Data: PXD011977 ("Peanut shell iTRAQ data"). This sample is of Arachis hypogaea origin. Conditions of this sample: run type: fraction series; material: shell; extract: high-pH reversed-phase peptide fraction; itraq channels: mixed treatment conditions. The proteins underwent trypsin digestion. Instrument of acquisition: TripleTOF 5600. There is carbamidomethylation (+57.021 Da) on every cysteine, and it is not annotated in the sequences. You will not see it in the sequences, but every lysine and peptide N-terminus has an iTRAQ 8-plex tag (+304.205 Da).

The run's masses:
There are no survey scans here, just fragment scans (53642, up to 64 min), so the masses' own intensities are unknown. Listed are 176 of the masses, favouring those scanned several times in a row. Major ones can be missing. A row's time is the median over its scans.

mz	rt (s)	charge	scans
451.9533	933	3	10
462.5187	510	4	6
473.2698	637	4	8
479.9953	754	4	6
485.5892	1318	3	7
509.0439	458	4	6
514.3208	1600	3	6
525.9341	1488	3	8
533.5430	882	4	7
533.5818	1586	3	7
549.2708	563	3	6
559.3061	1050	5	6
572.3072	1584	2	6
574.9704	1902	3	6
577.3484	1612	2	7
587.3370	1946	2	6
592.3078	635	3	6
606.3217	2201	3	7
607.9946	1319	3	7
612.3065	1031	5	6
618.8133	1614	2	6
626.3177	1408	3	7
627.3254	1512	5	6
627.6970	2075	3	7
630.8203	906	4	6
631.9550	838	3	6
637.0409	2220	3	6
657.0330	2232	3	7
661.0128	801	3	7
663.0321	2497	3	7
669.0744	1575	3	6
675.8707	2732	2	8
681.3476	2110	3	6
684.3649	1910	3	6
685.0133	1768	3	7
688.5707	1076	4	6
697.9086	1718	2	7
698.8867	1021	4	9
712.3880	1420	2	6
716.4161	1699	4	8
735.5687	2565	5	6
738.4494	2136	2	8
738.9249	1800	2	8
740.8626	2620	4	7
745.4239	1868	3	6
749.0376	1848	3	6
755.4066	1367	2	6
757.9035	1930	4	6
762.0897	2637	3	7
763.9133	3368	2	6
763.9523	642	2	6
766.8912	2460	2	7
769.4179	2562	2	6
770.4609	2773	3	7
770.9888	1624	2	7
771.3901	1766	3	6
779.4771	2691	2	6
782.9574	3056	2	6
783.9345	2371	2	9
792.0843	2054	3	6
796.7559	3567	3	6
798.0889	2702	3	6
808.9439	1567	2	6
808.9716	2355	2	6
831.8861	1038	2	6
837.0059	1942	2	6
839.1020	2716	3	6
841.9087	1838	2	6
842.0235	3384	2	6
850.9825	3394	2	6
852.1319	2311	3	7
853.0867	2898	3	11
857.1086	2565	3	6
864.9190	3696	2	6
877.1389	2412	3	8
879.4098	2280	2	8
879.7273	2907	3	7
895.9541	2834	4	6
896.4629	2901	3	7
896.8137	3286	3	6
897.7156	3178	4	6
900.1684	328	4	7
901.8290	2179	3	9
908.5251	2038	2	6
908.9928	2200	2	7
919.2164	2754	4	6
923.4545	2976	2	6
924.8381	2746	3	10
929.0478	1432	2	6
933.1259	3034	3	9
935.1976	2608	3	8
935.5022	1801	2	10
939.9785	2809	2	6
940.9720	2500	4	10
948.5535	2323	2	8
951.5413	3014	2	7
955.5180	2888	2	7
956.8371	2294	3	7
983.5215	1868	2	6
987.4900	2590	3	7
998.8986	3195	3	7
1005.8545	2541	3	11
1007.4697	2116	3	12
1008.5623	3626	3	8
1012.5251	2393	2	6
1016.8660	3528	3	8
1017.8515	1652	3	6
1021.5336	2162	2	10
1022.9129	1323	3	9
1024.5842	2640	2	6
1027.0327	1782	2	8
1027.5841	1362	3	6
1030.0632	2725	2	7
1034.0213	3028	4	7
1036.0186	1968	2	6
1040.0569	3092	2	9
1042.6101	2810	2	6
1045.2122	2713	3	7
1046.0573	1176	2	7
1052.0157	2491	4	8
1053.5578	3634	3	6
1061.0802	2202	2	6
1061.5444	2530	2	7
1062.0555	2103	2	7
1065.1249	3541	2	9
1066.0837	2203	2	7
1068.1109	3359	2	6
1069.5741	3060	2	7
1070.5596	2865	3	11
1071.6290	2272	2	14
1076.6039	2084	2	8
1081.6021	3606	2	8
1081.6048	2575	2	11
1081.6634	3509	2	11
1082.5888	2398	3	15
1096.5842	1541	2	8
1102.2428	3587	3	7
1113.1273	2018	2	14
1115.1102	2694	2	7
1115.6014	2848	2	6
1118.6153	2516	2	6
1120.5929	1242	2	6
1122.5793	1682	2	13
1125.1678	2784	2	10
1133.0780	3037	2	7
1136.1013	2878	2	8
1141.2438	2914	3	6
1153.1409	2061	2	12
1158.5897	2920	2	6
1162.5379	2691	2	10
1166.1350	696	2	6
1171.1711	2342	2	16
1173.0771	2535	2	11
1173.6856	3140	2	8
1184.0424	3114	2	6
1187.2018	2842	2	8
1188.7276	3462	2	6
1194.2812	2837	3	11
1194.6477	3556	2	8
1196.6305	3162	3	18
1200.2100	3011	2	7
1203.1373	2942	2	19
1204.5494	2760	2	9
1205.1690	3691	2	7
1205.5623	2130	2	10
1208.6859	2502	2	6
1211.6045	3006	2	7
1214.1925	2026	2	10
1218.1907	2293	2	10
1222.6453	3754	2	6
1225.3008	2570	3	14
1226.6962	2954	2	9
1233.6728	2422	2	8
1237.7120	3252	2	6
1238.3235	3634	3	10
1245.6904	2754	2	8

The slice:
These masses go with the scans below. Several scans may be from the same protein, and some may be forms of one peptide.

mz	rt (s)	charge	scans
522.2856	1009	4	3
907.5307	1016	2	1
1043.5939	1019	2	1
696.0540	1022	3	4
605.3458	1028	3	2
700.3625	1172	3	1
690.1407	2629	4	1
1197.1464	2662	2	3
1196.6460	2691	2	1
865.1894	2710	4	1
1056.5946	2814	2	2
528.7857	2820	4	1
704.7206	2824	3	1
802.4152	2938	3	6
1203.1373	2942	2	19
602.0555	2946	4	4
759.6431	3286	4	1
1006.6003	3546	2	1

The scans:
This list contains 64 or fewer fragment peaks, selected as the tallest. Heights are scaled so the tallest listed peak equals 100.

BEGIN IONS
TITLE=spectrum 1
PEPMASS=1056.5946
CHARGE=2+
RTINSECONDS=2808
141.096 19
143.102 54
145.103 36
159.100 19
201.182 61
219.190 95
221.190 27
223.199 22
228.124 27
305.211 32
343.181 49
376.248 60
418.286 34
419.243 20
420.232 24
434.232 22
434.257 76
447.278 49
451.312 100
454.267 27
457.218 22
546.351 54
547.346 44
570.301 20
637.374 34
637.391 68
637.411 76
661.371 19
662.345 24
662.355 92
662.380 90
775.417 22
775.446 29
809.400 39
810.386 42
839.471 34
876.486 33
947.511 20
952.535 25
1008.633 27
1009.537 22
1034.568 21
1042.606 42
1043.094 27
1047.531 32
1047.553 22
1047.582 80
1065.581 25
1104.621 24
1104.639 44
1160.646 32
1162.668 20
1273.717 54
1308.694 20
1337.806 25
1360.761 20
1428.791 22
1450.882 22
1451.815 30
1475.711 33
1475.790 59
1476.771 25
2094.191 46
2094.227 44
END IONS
Candidate: ELDLTGNLLSDWK [secure]
From: CAP-Gly domain-containing protein (Ahy_A04g020902, A0A445DIV9)
Peak labels: 305.211 (intact tag); 434.257 (b1+); 451.312 (y1+); 547.346 (b2+); 637.391 (y2+); 662.355 (b3+); 775.446 (b4+); 839.471 (y4+); 876.486 (b5+); 952.535 (y5+); 1047.553 (b7+); 1047.582 (prec-H2O++); 1160.646 (b8+); 1273.717 (b9+); 1360.761 (b10+); 1475.790 (b11+)

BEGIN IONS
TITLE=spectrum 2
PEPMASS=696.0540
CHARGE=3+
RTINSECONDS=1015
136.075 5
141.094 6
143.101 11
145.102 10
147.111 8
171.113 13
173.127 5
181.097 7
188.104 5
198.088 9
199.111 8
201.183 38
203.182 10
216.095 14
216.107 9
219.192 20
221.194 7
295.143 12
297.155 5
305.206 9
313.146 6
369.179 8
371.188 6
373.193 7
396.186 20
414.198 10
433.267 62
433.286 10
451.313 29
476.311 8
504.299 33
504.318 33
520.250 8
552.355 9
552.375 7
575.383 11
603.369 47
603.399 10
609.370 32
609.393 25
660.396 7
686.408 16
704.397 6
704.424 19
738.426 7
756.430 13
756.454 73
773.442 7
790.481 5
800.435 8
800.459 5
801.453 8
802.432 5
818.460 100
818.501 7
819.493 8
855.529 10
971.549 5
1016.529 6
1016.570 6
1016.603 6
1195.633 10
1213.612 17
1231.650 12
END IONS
Candidate: QAVTNPTNTVFGTK [secure]
From: Heat shock 70 kDa protein, mitochondrial (Ahy_A10g050887, A0A445BAR6)
Peak labels: 171.113 (AV internal); 188.104 (TN-CO internal); 198.088 (TN-H2O internal); 216.095 (TN internal); 414.198 (TNPT internal); 433.267 (b1+); 451.313 (y1+); 476.311 (a2+); 504.299 (b2+); 552.375 (y2+); 575.383 (a3+); 603.369 (b3+); 609.393 (y3+); 686.408 (b4-H2O+); 704.424 (b4+); 756.454 (y4+); 800.459 (b5-H2O+); 801.453 (b5-NH3+); 818.460 (b5+); 855.529 (y5+); 1016.570 (b7+); 1231.650 (b9+)

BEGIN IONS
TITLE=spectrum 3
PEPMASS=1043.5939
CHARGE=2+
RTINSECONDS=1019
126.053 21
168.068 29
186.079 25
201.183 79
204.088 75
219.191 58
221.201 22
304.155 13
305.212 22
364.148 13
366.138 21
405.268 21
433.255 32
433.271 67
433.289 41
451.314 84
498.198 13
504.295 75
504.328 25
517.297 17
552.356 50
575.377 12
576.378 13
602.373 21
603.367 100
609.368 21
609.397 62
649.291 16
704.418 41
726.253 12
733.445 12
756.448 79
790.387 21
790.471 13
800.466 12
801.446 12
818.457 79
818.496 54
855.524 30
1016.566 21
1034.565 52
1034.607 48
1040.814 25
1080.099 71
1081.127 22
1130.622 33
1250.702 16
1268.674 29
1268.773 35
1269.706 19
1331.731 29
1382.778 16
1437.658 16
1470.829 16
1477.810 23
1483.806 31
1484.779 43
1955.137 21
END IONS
The same neutral mass as scan 2, in a different charge state and at about the same time. Recurring here: scan 2's b3+, b4+, b5+, b7+, y1+, y3+, y4+ and y5+.
Candidate: QAVTNPTNTVFGTK [secure]
From: Heat shock 70 kDa protein, mitochondrial (Ahy_A10g050887, A0A445BAR6)
Peak labels: 305.212 (intact tag); 433.271 (b1+); 451.314 (y1+); 552.356 (y2+); 575.377 (a3+); 603.367 (b3+); 609.397 (y3+); 704.418 (b4+); 756.448 (y4+); 790.471 (a5+); 800.466 (b5-H2O+); 801.446 (b5-NH3+); 818.457 (b5+); 855.524 (y5+); 1016.566 (b7+); 1130.622 (b8+); 1250.702 (y9-H2O+); 1382.778 (y10+); 1477.810 (b11+); 1483.806 (y11+)

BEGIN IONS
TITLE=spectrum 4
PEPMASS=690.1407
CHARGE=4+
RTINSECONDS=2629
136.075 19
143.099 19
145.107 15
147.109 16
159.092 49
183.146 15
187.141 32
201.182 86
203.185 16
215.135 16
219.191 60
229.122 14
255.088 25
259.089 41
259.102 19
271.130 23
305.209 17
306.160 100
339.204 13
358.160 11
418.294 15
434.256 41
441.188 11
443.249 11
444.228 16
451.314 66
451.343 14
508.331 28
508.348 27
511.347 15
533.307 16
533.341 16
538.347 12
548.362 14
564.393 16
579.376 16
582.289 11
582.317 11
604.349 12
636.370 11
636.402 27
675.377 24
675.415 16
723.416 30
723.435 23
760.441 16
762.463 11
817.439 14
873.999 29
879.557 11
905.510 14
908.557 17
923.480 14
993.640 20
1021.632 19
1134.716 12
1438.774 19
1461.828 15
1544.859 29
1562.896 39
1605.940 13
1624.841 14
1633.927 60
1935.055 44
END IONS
Candidate: EVTSAFRPGVLTALMGVSGAGK via the M+1 peak [uncertain]; else EVTGAFRPGVLTTLMGVSGAGK via the M+1 peak [uncertain]
The fragments do not clearly separate these candidates.
From: Malic enzyme (Ahy_A09g046418, A0A445BPR5), if the peptide is right
Peak labels under the best match: 434.256 (b1+); 451.314 (y1+); 508.348 (y2+); 579.376 (y3+); 636.402 (y4+); 723.435 (y5+); 873.999 (b14++); 1461.828 (b11+); 1544.859 (b12-H2O+); 1562.896 (b12+); 1605.940 (a13+); 1633.927 (b13+); 1935.055 (b16+)

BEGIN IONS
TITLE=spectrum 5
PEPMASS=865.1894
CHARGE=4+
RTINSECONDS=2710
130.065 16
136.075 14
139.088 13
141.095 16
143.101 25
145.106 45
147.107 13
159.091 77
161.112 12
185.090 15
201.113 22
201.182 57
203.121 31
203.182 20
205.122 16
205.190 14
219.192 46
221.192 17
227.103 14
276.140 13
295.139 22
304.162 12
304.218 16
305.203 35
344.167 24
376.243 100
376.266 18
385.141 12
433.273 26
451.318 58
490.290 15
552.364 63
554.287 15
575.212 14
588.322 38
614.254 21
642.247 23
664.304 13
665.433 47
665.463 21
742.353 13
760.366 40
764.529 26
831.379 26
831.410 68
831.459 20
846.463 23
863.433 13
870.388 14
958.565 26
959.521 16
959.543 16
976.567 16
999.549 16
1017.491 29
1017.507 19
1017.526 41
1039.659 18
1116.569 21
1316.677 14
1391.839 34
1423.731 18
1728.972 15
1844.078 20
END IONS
Candidate: APN[+0.9840]GDAWVEANGQQYSPSQIGAFVLTK [probable]
From: Heat shock 70 kDa protein, mitochondrial (Ahy_A10g050887, A0A445BAR6)
Peak labels: 136.075 (imm Y); 159.091 (imm W); 376.243 (b1+); 451.318 (y1+); 552.364 (y2+); 588.322 (b3+); 642.247 (PN[+0.9840]GDAW internal); 665.463 (y3+); 742.353 (b5-H2O+); 760.366 (b5+); 764.529 (y4+); 831.410 (b6+); 1017.491 (b7+); 1039.659 (y7+); 1116.569 (b8+)

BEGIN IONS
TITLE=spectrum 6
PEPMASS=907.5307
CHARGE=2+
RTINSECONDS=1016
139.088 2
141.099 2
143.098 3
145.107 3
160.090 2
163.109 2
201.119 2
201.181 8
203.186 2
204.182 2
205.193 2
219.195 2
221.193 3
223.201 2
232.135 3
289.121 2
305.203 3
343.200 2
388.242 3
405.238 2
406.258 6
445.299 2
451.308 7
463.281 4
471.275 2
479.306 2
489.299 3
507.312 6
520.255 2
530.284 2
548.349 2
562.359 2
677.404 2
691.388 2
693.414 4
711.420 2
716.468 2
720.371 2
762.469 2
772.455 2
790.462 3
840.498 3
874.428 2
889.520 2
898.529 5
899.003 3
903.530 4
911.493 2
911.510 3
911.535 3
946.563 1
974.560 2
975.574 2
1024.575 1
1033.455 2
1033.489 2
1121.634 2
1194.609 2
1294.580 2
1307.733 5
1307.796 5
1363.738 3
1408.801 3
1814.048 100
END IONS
Candidate: TTPSVIAFNQK [secure]
From: a variant or close relative of Heat shock 70 kDa protein, mitochondrial (Ahy_A10g050887, A0A445BAR6)
Peak labels: 406.258 (b1+); 451.308 (y1+); 479.306 (a2+); 489.299 (b2-H2O+); 507.312 (b2+); 562.359 (y2-NH3+); 691.388 (b4+); 693.414 (y3+); 772.455 (b5-H2O+); 790.462 (b5+); 840.498 (y4+); 898.529 (prec-H2O++); 899.003 (prec-NH3++); 903.530 (b6+); 911.535 (y5+); 974.560 (b7+); 1121.634 (b8+); 1307.733 (y9+); 1363.738 (b10+); 1408.801 (y10+); 1814.048 (prec+)

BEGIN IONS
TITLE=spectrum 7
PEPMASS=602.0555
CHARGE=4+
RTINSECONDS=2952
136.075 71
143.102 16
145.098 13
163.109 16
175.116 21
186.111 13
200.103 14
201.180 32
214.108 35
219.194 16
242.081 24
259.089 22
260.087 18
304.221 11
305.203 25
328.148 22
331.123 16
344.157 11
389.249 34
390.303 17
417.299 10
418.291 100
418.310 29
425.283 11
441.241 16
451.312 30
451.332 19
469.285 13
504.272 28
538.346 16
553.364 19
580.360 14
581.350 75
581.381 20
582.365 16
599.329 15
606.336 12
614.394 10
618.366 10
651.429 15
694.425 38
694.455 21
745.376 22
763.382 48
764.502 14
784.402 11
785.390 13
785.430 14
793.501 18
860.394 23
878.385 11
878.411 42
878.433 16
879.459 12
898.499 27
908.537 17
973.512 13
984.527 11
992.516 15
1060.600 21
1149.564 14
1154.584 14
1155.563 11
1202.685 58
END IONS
Candidate: IYLVDSGAQYLDGTTDITR [secure]
From: Xaa-Pro aminopeptidase P (Ahy_B05g079414, A0A444Z9S5)
Peak labels: 136.075 (imm Y); 175.116 (y1+); 260.087 (DSG internal); 331.123 (DSGA internal); 389.249 (y3+); 390.303 (a1+); 418.291 (b1+); 504.272 (y4+); 553.364 (a2+); 581.350 (b2+); 694.455 (b3+); 745.376 (y7-H2O+); 763.382 (y7+); 793.501 (b4+); 860.394 (y8-H2O+); 878.411 (y8+); 908.537 (b5+); 973.512 (y9-H2O+); 1154.584 (y10+)

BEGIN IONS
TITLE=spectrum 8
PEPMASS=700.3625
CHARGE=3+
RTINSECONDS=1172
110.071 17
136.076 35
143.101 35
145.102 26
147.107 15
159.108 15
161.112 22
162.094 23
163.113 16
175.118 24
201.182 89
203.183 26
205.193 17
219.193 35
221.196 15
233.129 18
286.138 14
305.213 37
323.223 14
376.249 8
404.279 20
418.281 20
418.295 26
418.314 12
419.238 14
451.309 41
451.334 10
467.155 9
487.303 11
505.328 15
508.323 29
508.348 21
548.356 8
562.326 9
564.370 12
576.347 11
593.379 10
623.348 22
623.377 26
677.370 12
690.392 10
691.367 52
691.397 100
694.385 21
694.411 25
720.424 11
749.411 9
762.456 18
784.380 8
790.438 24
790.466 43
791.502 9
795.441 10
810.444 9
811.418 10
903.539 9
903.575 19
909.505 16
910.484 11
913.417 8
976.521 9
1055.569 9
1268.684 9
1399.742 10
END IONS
Candidate: LSADVLGDDGGTADGK [secure]
From: Transcription factor VOZ1 (Ahy_B08g093410, A0A444Y645)
Peak labels: 305.213 (intact tag); 418.295 (b1+); 505.328 (b2+); 508.348 (y2+); 623.377 (y3+); 677.370 (y4-NH3+); 691.397 (b4+); 694.385 (prec-H2O+++); 694.411 (y4+); 790.466 (b5+); 795.441 (y5+); 903.539 (b6+); 909.505 (y7+)

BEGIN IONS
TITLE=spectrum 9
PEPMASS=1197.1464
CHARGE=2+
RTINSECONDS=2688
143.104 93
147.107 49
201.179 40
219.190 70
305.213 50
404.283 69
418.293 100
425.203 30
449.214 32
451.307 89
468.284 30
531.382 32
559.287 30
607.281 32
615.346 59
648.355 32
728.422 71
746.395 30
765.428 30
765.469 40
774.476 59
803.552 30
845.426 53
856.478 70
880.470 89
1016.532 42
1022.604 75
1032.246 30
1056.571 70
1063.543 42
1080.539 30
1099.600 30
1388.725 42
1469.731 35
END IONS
Candidate: YFLQAEQQLSDQWK via the M+1 peak [probable]
From: Xaa-Pro aminopeptidase P (Ahy_B05g079414, A0A444Z9S5)
Peak labels: 305.213 (intact tag); 468.284 (b1+); 615.346 (b2+); 728.422 (b3+); 765.469 (y3+); 856.478 (b4+); 880.470 (y4+); 1056.571 (b6+)

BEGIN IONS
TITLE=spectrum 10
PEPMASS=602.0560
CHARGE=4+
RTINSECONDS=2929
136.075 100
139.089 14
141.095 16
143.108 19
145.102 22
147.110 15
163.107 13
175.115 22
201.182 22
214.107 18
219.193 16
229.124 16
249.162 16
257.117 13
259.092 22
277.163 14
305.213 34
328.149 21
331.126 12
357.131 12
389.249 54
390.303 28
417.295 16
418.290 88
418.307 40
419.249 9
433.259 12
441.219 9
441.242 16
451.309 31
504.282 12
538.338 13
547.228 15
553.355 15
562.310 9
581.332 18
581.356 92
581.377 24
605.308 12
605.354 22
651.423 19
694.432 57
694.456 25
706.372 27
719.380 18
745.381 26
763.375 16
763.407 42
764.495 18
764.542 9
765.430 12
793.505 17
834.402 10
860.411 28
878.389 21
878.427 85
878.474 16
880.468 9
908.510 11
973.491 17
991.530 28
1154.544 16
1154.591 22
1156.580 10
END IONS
Same precursor as scan 7 and at about the same time. The peaks in common include scan 7's b1+, b2+, b4+, y3+, y4+, y8+ and y10+.
Candidate: IYLVDSGAQYLDGTTDITR [secure]
From: Xaa-Pro aminopeptidase P (Ahy_B05g079414, A0A444Z9S5)
Peak labels: 136.075 (imm Y); 305.213 (intact tag); 331.126 (DSGA internal); 389.249 (y3+); 390.303 (a1+); 418.290 (b1+); 504.282 (y4+); 553.355 (a2+); 581.356 (b2+); 694.432 (b3+); 706.372 (y6+); 745.381 (y7-H2O+); 763.407 (y7+); 793.505 (b4+); 860.411 (y8-H2O+); 878.427 (y8+); 973.491 (y9-H2O+); 1154.591 (y10+)

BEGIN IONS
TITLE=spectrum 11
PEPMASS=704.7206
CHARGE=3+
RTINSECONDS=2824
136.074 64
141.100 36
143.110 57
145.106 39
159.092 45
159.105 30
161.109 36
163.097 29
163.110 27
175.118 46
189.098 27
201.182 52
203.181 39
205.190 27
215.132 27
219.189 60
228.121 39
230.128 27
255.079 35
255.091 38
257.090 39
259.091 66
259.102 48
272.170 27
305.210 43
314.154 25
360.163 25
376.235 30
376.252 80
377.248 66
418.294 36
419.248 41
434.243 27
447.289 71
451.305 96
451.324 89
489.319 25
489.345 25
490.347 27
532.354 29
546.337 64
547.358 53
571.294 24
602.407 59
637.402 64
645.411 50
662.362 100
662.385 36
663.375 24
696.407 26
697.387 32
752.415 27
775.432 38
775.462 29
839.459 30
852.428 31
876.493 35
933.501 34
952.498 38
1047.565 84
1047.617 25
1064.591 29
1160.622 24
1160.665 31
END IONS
Same neutral mass as scan 1, at another charge and at about the same time. Recurring here: that scan's b3+, b4+, b5+, b7+, b8+, y1+, y2+ and y4+.
Candidate: ELDLTGNLLSDWK [secure]
From: CAP-Gly domain-containing protein (Ahy_A04g020902, A0A445DIV9)
Peak labels: 159.092 (imm W); 451.324 (y1+); 637.402 (y2+); 662.362 (b3+); 752.415 (y3+); 775.462 (b4+); 839.459 (y4+); 876.493 (b5+); 1047.565 (b7+); 1047.617 (y6-H2O+); 1160.665 (b8+)

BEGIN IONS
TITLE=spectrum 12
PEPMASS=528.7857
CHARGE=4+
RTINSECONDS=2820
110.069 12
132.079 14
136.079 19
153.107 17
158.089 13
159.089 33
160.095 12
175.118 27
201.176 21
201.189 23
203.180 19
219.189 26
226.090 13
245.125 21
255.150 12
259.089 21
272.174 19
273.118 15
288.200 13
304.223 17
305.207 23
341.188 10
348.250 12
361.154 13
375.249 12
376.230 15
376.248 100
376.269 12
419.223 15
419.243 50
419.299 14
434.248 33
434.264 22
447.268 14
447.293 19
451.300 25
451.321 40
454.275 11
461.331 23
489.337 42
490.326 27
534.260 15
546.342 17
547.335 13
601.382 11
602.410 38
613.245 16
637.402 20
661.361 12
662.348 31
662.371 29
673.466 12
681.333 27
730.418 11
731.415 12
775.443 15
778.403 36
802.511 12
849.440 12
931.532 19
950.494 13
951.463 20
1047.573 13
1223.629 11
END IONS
The same neutral mass as scan 11, at another charge and at about the same time. The peaks in common include scan 11's b3+, b7+, y1+ and y2+.
Candidate: ELDLTGNLLSDWK [probable]
From: CAP-Gly domain-containing protein (Ahy_A04g020902, A0A445DIV9)
Peak labels: 159.089 (imm W); 434.248 (b1+); 451.321 (y1+); 547.335 (b2+); 637.402 (y2+); 662.371 (b3+); 775.443 (b4+); 1047.573 (b7+)

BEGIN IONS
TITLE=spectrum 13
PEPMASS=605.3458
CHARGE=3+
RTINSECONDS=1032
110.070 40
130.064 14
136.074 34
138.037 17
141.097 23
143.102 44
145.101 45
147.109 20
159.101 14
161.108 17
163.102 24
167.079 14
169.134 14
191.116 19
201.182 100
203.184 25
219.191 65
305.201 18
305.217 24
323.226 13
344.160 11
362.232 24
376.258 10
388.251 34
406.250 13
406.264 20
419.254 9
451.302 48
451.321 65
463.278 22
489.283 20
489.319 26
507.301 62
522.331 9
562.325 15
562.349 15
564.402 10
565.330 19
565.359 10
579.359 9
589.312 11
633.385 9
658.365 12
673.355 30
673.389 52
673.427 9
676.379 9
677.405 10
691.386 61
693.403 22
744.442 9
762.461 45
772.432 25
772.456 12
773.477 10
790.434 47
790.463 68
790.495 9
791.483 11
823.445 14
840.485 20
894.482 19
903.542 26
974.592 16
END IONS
The same neutral mass as scan 6, in a different charge state and at about the same time. Recurring here: scan 6's b1+, b2+, b4+, b5+, b6+ and y4+.
Candidate: TTPSVIAFNQK [secure]
From: a variant or close relative of Heat shock 70 kDa protein, mitochondrial (Ahy_A10g050887, A0A445BAR6)
Peak labels: 406.264 (b1+); 451.321 (y1+); 507.301 (b2+); 562.349 (y7++); 673.389 (b4-H2O+); 691.386 (b4+); 772.456 (b5-H2O+); 790.463 (b5+); 840.485 (y4+); 894.482 (y5-NH3+); 903.542 (b6+); 974.592 (b7+)

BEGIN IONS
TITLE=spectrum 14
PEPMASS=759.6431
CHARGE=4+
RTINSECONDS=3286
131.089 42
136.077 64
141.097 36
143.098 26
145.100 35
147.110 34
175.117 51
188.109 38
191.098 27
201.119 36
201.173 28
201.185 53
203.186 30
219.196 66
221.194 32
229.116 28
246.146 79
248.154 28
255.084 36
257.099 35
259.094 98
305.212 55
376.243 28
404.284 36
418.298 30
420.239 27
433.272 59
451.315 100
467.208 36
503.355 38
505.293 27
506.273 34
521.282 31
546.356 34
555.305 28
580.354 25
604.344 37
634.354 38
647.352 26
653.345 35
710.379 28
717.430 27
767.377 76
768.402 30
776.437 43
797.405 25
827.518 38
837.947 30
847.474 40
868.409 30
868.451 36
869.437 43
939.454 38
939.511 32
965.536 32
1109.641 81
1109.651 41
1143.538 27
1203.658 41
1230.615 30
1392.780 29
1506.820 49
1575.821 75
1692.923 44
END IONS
Candidate: QKEDPWNSVISGFATGGFLSMR [secure]
From: Mitochondrial import inner membrane translocase subunit TIM17-2-like (Ahy_A08g041044, A0A445C1G7)
Peak labels: 175.117 (y1+); 305.212 (intact tag); 433.272 (b1+); 506.273 (y4+); 653.345 (y5+); 710.379 (y6+); 767.377 (y7+); 837.947 (b9-H2O++); 868.451 (y8+); 939.454 (y9+); 1109.641 (b4+); 1230.615 (y12+); 1392.780 (b6+); 1506.820 (b7+); 1575.821 (b8-H2O+); 1692.923 (b9+)

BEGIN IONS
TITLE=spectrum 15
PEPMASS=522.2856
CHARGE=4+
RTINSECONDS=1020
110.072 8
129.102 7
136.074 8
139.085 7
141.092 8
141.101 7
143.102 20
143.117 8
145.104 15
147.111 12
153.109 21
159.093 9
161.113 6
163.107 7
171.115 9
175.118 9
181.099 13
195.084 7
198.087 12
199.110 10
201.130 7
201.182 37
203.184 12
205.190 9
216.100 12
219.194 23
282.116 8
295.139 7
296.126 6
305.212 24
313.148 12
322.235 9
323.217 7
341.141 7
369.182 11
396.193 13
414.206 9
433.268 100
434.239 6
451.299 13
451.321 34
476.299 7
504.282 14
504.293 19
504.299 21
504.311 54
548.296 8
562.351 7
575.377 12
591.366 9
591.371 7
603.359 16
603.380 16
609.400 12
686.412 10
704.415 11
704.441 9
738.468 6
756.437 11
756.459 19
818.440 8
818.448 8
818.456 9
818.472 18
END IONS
Same neutral mass as scan 2, in a different charge state and at about the same time. Recurring here: that scan's b2+, b3+, b5+, y1+ and y4+.
Candidate: QAVTNPTNTVFGTK [secure]
From: Heat shock 70 kDa protein, mitochondrial (Ahy_A10g050887, A0A445BAR6)
Peak labels: 305.212 (intact tag); 451.321 (y1+); 504.311 (b2+); 603.380 (b3+); 686.412 (b4-H2O+); 756.459 (y4+); 818.456 (y13-H2O++); 818.472 (b5+)

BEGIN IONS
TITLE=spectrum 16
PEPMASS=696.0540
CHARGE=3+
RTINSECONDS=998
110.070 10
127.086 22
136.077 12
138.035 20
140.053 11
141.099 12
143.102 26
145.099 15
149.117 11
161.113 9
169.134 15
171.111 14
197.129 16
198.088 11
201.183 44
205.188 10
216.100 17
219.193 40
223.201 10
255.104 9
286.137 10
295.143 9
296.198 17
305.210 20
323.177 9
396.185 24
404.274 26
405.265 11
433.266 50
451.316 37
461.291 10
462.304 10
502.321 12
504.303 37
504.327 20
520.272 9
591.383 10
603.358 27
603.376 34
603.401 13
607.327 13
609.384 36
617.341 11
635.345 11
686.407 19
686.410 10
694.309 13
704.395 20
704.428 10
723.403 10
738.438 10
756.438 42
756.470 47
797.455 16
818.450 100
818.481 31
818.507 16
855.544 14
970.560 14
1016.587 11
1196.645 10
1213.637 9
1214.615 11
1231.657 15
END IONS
The same precursor as scan 2 and at about the same time. Recurring here: scan 2's b2+, b3+, b4+, b7+, b9+, y1+, y3+ and y4+.
Candidate: QAVTNPTNTVFGTK [secure]
From: Heat shock 70 kDa protein, mitochondrial (Ahy_A10g050887, A0A445BAR6)
Peak labels: 305.210 (intact tag); 433.266 (b1+); 451.316 (y1+); 504.303 (b2+); 591.383 (y3-H2O+); 603.376 (b3+); 609.384 (y3+); 686.410 (b4-H2O+); 704.428 (b4+); 738.438 (y4-H2O+); 756.470 (y4+); 818.450 (y13-H2O++); 818.481 (b5+); 1016.587 (b7+); 1213.637 (b9-H2O+); 1214.615 (b9-NH3+); 1231.657 (b9+)

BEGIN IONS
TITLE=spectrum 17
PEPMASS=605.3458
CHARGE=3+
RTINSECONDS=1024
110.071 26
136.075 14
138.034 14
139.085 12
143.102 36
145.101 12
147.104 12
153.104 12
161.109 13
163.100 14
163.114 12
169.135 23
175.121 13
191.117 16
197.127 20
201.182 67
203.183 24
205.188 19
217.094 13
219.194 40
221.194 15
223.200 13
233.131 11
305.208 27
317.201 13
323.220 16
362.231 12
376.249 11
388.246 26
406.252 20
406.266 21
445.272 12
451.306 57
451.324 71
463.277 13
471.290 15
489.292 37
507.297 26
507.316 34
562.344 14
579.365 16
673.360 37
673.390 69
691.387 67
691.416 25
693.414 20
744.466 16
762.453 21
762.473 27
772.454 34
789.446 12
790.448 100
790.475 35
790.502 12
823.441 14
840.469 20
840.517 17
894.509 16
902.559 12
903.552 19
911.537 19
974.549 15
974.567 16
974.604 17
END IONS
Same precursor as scan 13 and at about the same time. Recurring here: that scan's b1+, b4+, b5+, b6+, y1+ and y7++.
Candidate: TTPSVIAFNQK [secure]
From: a variant or close relative of Heat shock 70 kDa protein, mitochondrial (Ahy_A10g050887, A0A445BAR6)
Peak labels: 406.266 (b1+); 451.324 (y1+); 489.292 (b2-H2O+); 507.316 (b2+); 562.344 (y7++); 673.390 (b4-H2O+); 691.387 (b4+); 693.414 (y3+); 762.473 (a5+); 772.454 (b5-H2O+); 790.475 (b5+); 894.509 (y5-NH3+); 903.552 (b6+); 911.537 (y5+); 974.567 (b7+)

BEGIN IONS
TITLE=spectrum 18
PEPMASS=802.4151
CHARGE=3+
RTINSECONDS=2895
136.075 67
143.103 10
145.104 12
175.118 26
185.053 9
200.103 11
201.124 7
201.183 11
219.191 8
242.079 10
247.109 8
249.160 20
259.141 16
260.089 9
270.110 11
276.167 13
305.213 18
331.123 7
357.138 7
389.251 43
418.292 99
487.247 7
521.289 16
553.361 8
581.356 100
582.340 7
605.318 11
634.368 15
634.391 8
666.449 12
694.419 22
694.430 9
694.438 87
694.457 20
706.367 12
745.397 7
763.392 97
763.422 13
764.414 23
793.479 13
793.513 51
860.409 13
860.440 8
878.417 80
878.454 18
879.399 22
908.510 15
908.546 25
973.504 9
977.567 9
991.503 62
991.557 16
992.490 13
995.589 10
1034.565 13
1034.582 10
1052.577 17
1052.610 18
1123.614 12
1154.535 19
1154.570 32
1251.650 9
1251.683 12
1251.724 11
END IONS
The same neutral mass as scan 10, at another charge. Shared peaks include scan 10's b2+, b3+, b4+, y3+, y6+, y7+, y8+ and y10+.
Candidate: IYLVDSGAQYLDGTTDITR [secure]
From: Xaa-Pro aminopeptidase P (Ahy_B05g079414, A0A444Z9S5)
Peak labels: 136.075 (imm Y); 175.118 (y1+); 200.103 (AQ internal); 259.141 (y2-NH3+); 276.167 (y2+); 305.213 (intact tag); 331.123 (DSGA internal); 389.251 (y3+); 418.292 (b1+); 487.247 (y4-NH3+); 553.361 (a2+); 581.356 (b2+); 605.318 (y5+); 666.449 (a3+); 694.438 (b3+); 706.367 (y6+); 745.397 (y7-H2O+); 763.392 (y7+); 793.513 (b4+); 860.409 (y8-H2O+); 878.417 (y8+); 908.546 (b5+); 973.504 (y9-H2O+); 977.567 (b6-H2O+); 991.503 (y9+); 995.589 (b6+); 1034.582 (b7-H2O+); 1052.577 (b7+); 1123.614 (b8+); 1154.570 (y10+); 1251.683 (b9+)

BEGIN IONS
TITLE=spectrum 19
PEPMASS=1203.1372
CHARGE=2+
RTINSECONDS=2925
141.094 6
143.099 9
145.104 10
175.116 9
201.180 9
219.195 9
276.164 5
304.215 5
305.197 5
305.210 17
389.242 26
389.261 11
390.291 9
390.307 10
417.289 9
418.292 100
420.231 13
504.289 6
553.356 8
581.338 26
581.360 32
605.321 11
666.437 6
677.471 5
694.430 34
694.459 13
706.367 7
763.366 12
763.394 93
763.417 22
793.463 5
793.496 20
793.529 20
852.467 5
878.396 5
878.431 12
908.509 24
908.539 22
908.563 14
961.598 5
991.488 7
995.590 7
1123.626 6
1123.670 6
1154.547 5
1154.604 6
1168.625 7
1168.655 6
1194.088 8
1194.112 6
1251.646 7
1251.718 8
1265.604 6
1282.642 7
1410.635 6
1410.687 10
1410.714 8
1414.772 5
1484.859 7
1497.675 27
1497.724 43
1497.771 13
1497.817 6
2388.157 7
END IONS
The same neutral mass as scan 18, in a different charge state. Recurring here: scan 18's y1+, y2+, y5+, y6+, y7+, y8+, y9+ and y10+.
Candidate: IYLVDSGAQYLDGTTDITR [secure]
From: Xaa-Pro aminopeptidase P (Ahy_B05g079414, A0A444Z9S5)
Peak labels: 175.116 (y1+); 276.164 (y2+); 305.210 (intact tag); 390.307 (a1+); 418.292 (b1+); 553.356 (a2+); 581.360 (b2+); 605.321 (y5+); 666.437 (a3+); 706.367 (y6+); 763.394 (y7+); 878.431 (y8+); 908.539 (b5+); 991.488 (y9+); 995.590 (b6+); 1123.626 (b8+); 1154.547 (y10+); 1194.112 (prec-H2O++); 1265.604 (y11-NH3+); 1282.642 (y11+); 1410.687 (y13+); 1414.772 (b10+); 1497.724 (y14+)

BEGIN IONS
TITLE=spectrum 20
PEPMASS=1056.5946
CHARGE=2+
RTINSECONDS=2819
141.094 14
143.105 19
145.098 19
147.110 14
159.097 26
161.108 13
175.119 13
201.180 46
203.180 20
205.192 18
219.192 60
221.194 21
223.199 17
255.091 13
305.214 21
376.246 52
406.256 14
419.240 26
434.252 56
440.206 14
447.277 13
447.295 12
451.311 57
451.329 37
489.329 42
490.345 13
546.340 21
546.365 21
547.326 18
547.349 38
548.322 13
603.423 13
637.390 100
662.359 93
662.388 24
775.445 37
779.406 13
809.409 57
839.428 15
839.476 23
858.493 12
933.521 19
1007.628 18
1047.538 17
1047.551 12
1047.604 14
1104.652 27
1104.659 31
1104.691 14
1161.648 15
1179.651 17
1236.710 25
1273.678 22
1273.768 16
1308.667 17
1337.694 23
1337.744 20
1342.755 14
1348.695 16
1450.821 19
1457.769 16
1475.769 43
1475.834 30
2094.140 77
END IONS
Same precursor as scan 1 and at about the same time. Shared peaks include that scan's b1+, b2+, b3+, b4+, b7+, b11+, y1+ and y2+.
Candidate: ELDLTGNLLSDWK [secure]
From: CAP-Gly domain-containing protein (Ahy_A04g020902, A0A445DIV9)
Peak labels: 406.256 (a1+); 434.252 (b1+); 451.311 (y1+); 547.349 (b2+); 637.390 (y2+); 662.359 (b3+); 775.445 (b4+); 858.493 (b5-H2O+); 933.521 (b6+); 1047.551 (b7+); 1047.604 (prec-H2O++); 1161.648 (y7-H2O+); 1179.651 (y7+); 1236.710 (y8+); 1337.744 (y9+); 1342.755 (b10-H2O+); 1450.821 (y10+); 1457.769 (b11-H2O+); 1475.769 (b11+)

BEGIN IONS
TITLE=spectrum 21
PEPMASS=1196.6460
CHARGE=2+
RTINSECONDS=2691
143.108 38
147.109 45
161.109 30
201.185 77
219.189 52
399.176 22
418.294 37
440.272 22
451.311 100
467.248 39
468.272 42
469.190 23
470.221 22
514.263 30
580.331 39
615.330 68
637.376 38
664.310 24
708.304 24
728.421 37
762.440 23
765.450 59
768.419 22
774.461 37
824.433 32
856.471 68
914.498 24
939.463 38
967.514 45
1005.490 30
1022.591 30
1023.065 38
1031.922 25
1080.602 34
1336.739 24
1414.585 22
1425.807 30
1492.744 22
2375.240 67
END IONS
Candidate: YFLQAEQQLSDQWK [secure]
From: Xaa-Pro aminopeptidase P (Ahy_B05g079414, A0A444Z9S5)
Peak labels: 440.272 (a1+); 451.311 (y1+); 468.272 (b1+); 615.330 (b2+); 728.421 (b3+); 765.450 (y3+); 824.433 (y11-NH3++); 856.471 (b4+); 967.514 (y5+); 1080.602 (y6+); 1336.739 (y8+)

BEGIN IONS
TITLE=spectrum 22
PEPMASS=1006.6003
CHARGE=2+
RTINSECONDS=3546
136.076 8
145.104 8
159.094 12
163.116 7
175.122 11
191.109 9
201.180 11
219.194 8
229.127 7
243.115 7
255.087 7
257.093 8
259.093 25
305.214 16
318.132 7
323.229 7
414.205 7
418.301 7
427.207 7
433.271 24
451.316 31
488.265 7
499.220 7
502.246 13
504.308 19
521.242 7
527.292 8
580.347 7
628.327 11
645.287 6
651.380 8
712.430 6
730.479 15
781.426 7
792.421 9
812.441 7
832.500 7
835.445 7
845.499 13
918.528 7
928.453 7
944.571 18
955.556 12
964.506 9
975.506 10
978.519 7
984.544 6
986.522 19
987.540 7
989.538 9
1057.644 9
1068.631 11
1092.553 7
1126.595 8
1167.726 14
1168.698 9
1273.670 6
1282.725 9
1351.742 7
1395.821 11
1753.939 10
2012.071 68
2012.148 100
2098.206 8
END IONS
Candidate: QALLDVLPILSELQR [secure]
From: Syndetin C-terminal domain-containing protein (Ahy_A03g016981, A0A445E4Z3)
Peak labels: 175.122 (y1+); 305.214 (intact tag); 433.271 (b1+); 504.308 (b2+); 527.292 (y4-H2O+); 730.479 (b4+); 845.499 (b5+); 944.571 (b6+); 955.556 (y8+); 1057.644 (b7+); 1068.631 (y9+); 1167.726 (y10+); 1282.725 (y11+); 1395.821 (y12+)

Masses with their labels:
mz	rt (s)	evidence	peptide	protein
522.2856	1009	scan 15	QAVTNPTNTVFGTK	Heat shock 70 kDa protein, mitochondrial (A0A445BAR6)
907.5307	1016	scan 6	TTPSVIAFNQK	a variant or close relative of Heat shock 70 kDa protein, mitochondrial (A0A445BAR6)
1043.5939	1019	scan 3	QAVTNPTNTVFGTK	Heat shock 70 kDa protein, mitochondrial (A0A445BAR6)
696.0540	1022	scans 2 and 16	QAVTNPTNTVFGTK	Heat shock 70 kDa protein, mitochondrial (A0A445BAR6)
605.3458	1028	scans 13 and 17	TTPSVIAFNQK	a variant or close relative of Heat shock 70 kDa protein, mitochondrial (A0A445BAR6)
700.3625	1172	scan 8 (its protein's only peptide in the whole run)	LSADVLGDDGGTADGK	Transcription factor VOZ1 (A0A444Y645) (rests on one peptide)
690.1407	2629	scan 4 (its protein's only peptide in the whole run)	EVTSAFRPGVLTALMGVSGAGK via the M+1 peak (uncertain)	Malic enzyme (A0A445BPR5), if the peptide is right (rests on one peptide)
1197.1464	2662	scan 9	YFLQAEQQLSDQWK via the M+1 peak	Xaa-Pro aminopeptidase P (A0A444Z9S5)
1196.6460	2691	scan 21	YFLQAEQQLSDQWK	Xaa-Pro aminopeptidase P (A0A444Z9S5)
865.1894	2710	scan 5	APN[+0.9840]GDAWVEANGQQYSPSQIGAFVLTK	Heat shock 70 kDa protein, mitochondrial (A0A445BAR6)
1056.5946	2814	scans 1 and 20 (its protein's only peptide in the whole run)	ELDLTGNLLSDWK	CAP-Gly domain-containing protein (A0A445DIV9) (rests on one peptide)
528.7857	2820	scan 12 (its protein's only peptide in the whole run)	ELDLTGNLLSDWK	CAP-Gly domain-containing protein (A0A445DIV9) (rests on one peptide)
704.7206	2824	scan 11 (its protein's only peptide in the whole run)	ELDLTGNLLSDWK	CAP-Gly domain-containing protein (A0A445DIV9) (rests on one peptide)
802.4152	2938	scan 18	IYLVDSGAQYLDGTTDITR	Xaa-Pro aminopeptidase P (A0A444Z9S5)
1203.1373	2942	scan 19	IYLVDSGAQYLDGTTDITR	Xaa-Pro aminopeptidase P (A0A444Z9S5)
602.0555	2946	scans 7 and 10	IYLVDSGAQYLDGTTDITR	Xaa-Pro aminopeptidase P (A0A444Z9S5)
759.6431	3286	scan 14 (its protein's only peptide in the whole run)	QKEDPWNSVISGFATGGFLSMR	Mitochondrial import inner membrane translocase subunit TIM17-2-like (A0A445C1G7) (rests on one peptide)
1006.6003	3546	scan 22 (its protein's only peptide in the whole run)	QALLDVLPILSELQR	Syndetin C-terminal domain-containing protein (A0A445E4Z3) (rests on one peptide)

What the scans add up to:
- Scans 2, 3, 5, 6, 13, 15, 16 and 17: 3 peptides of Heat shock 70 kDa protein, mitochondrial (Ahy_A10g050887, A0A445BAR6) or of its close relatives.
- Scans 7, 9, 10, 18, 19 and 21: 2 peptides of Xaa-Pro aminopeptidase P (Ahy_B05g079414, A0A444Z9S5). These scans cover residues 70-83 and 452-470 of its 679 residues.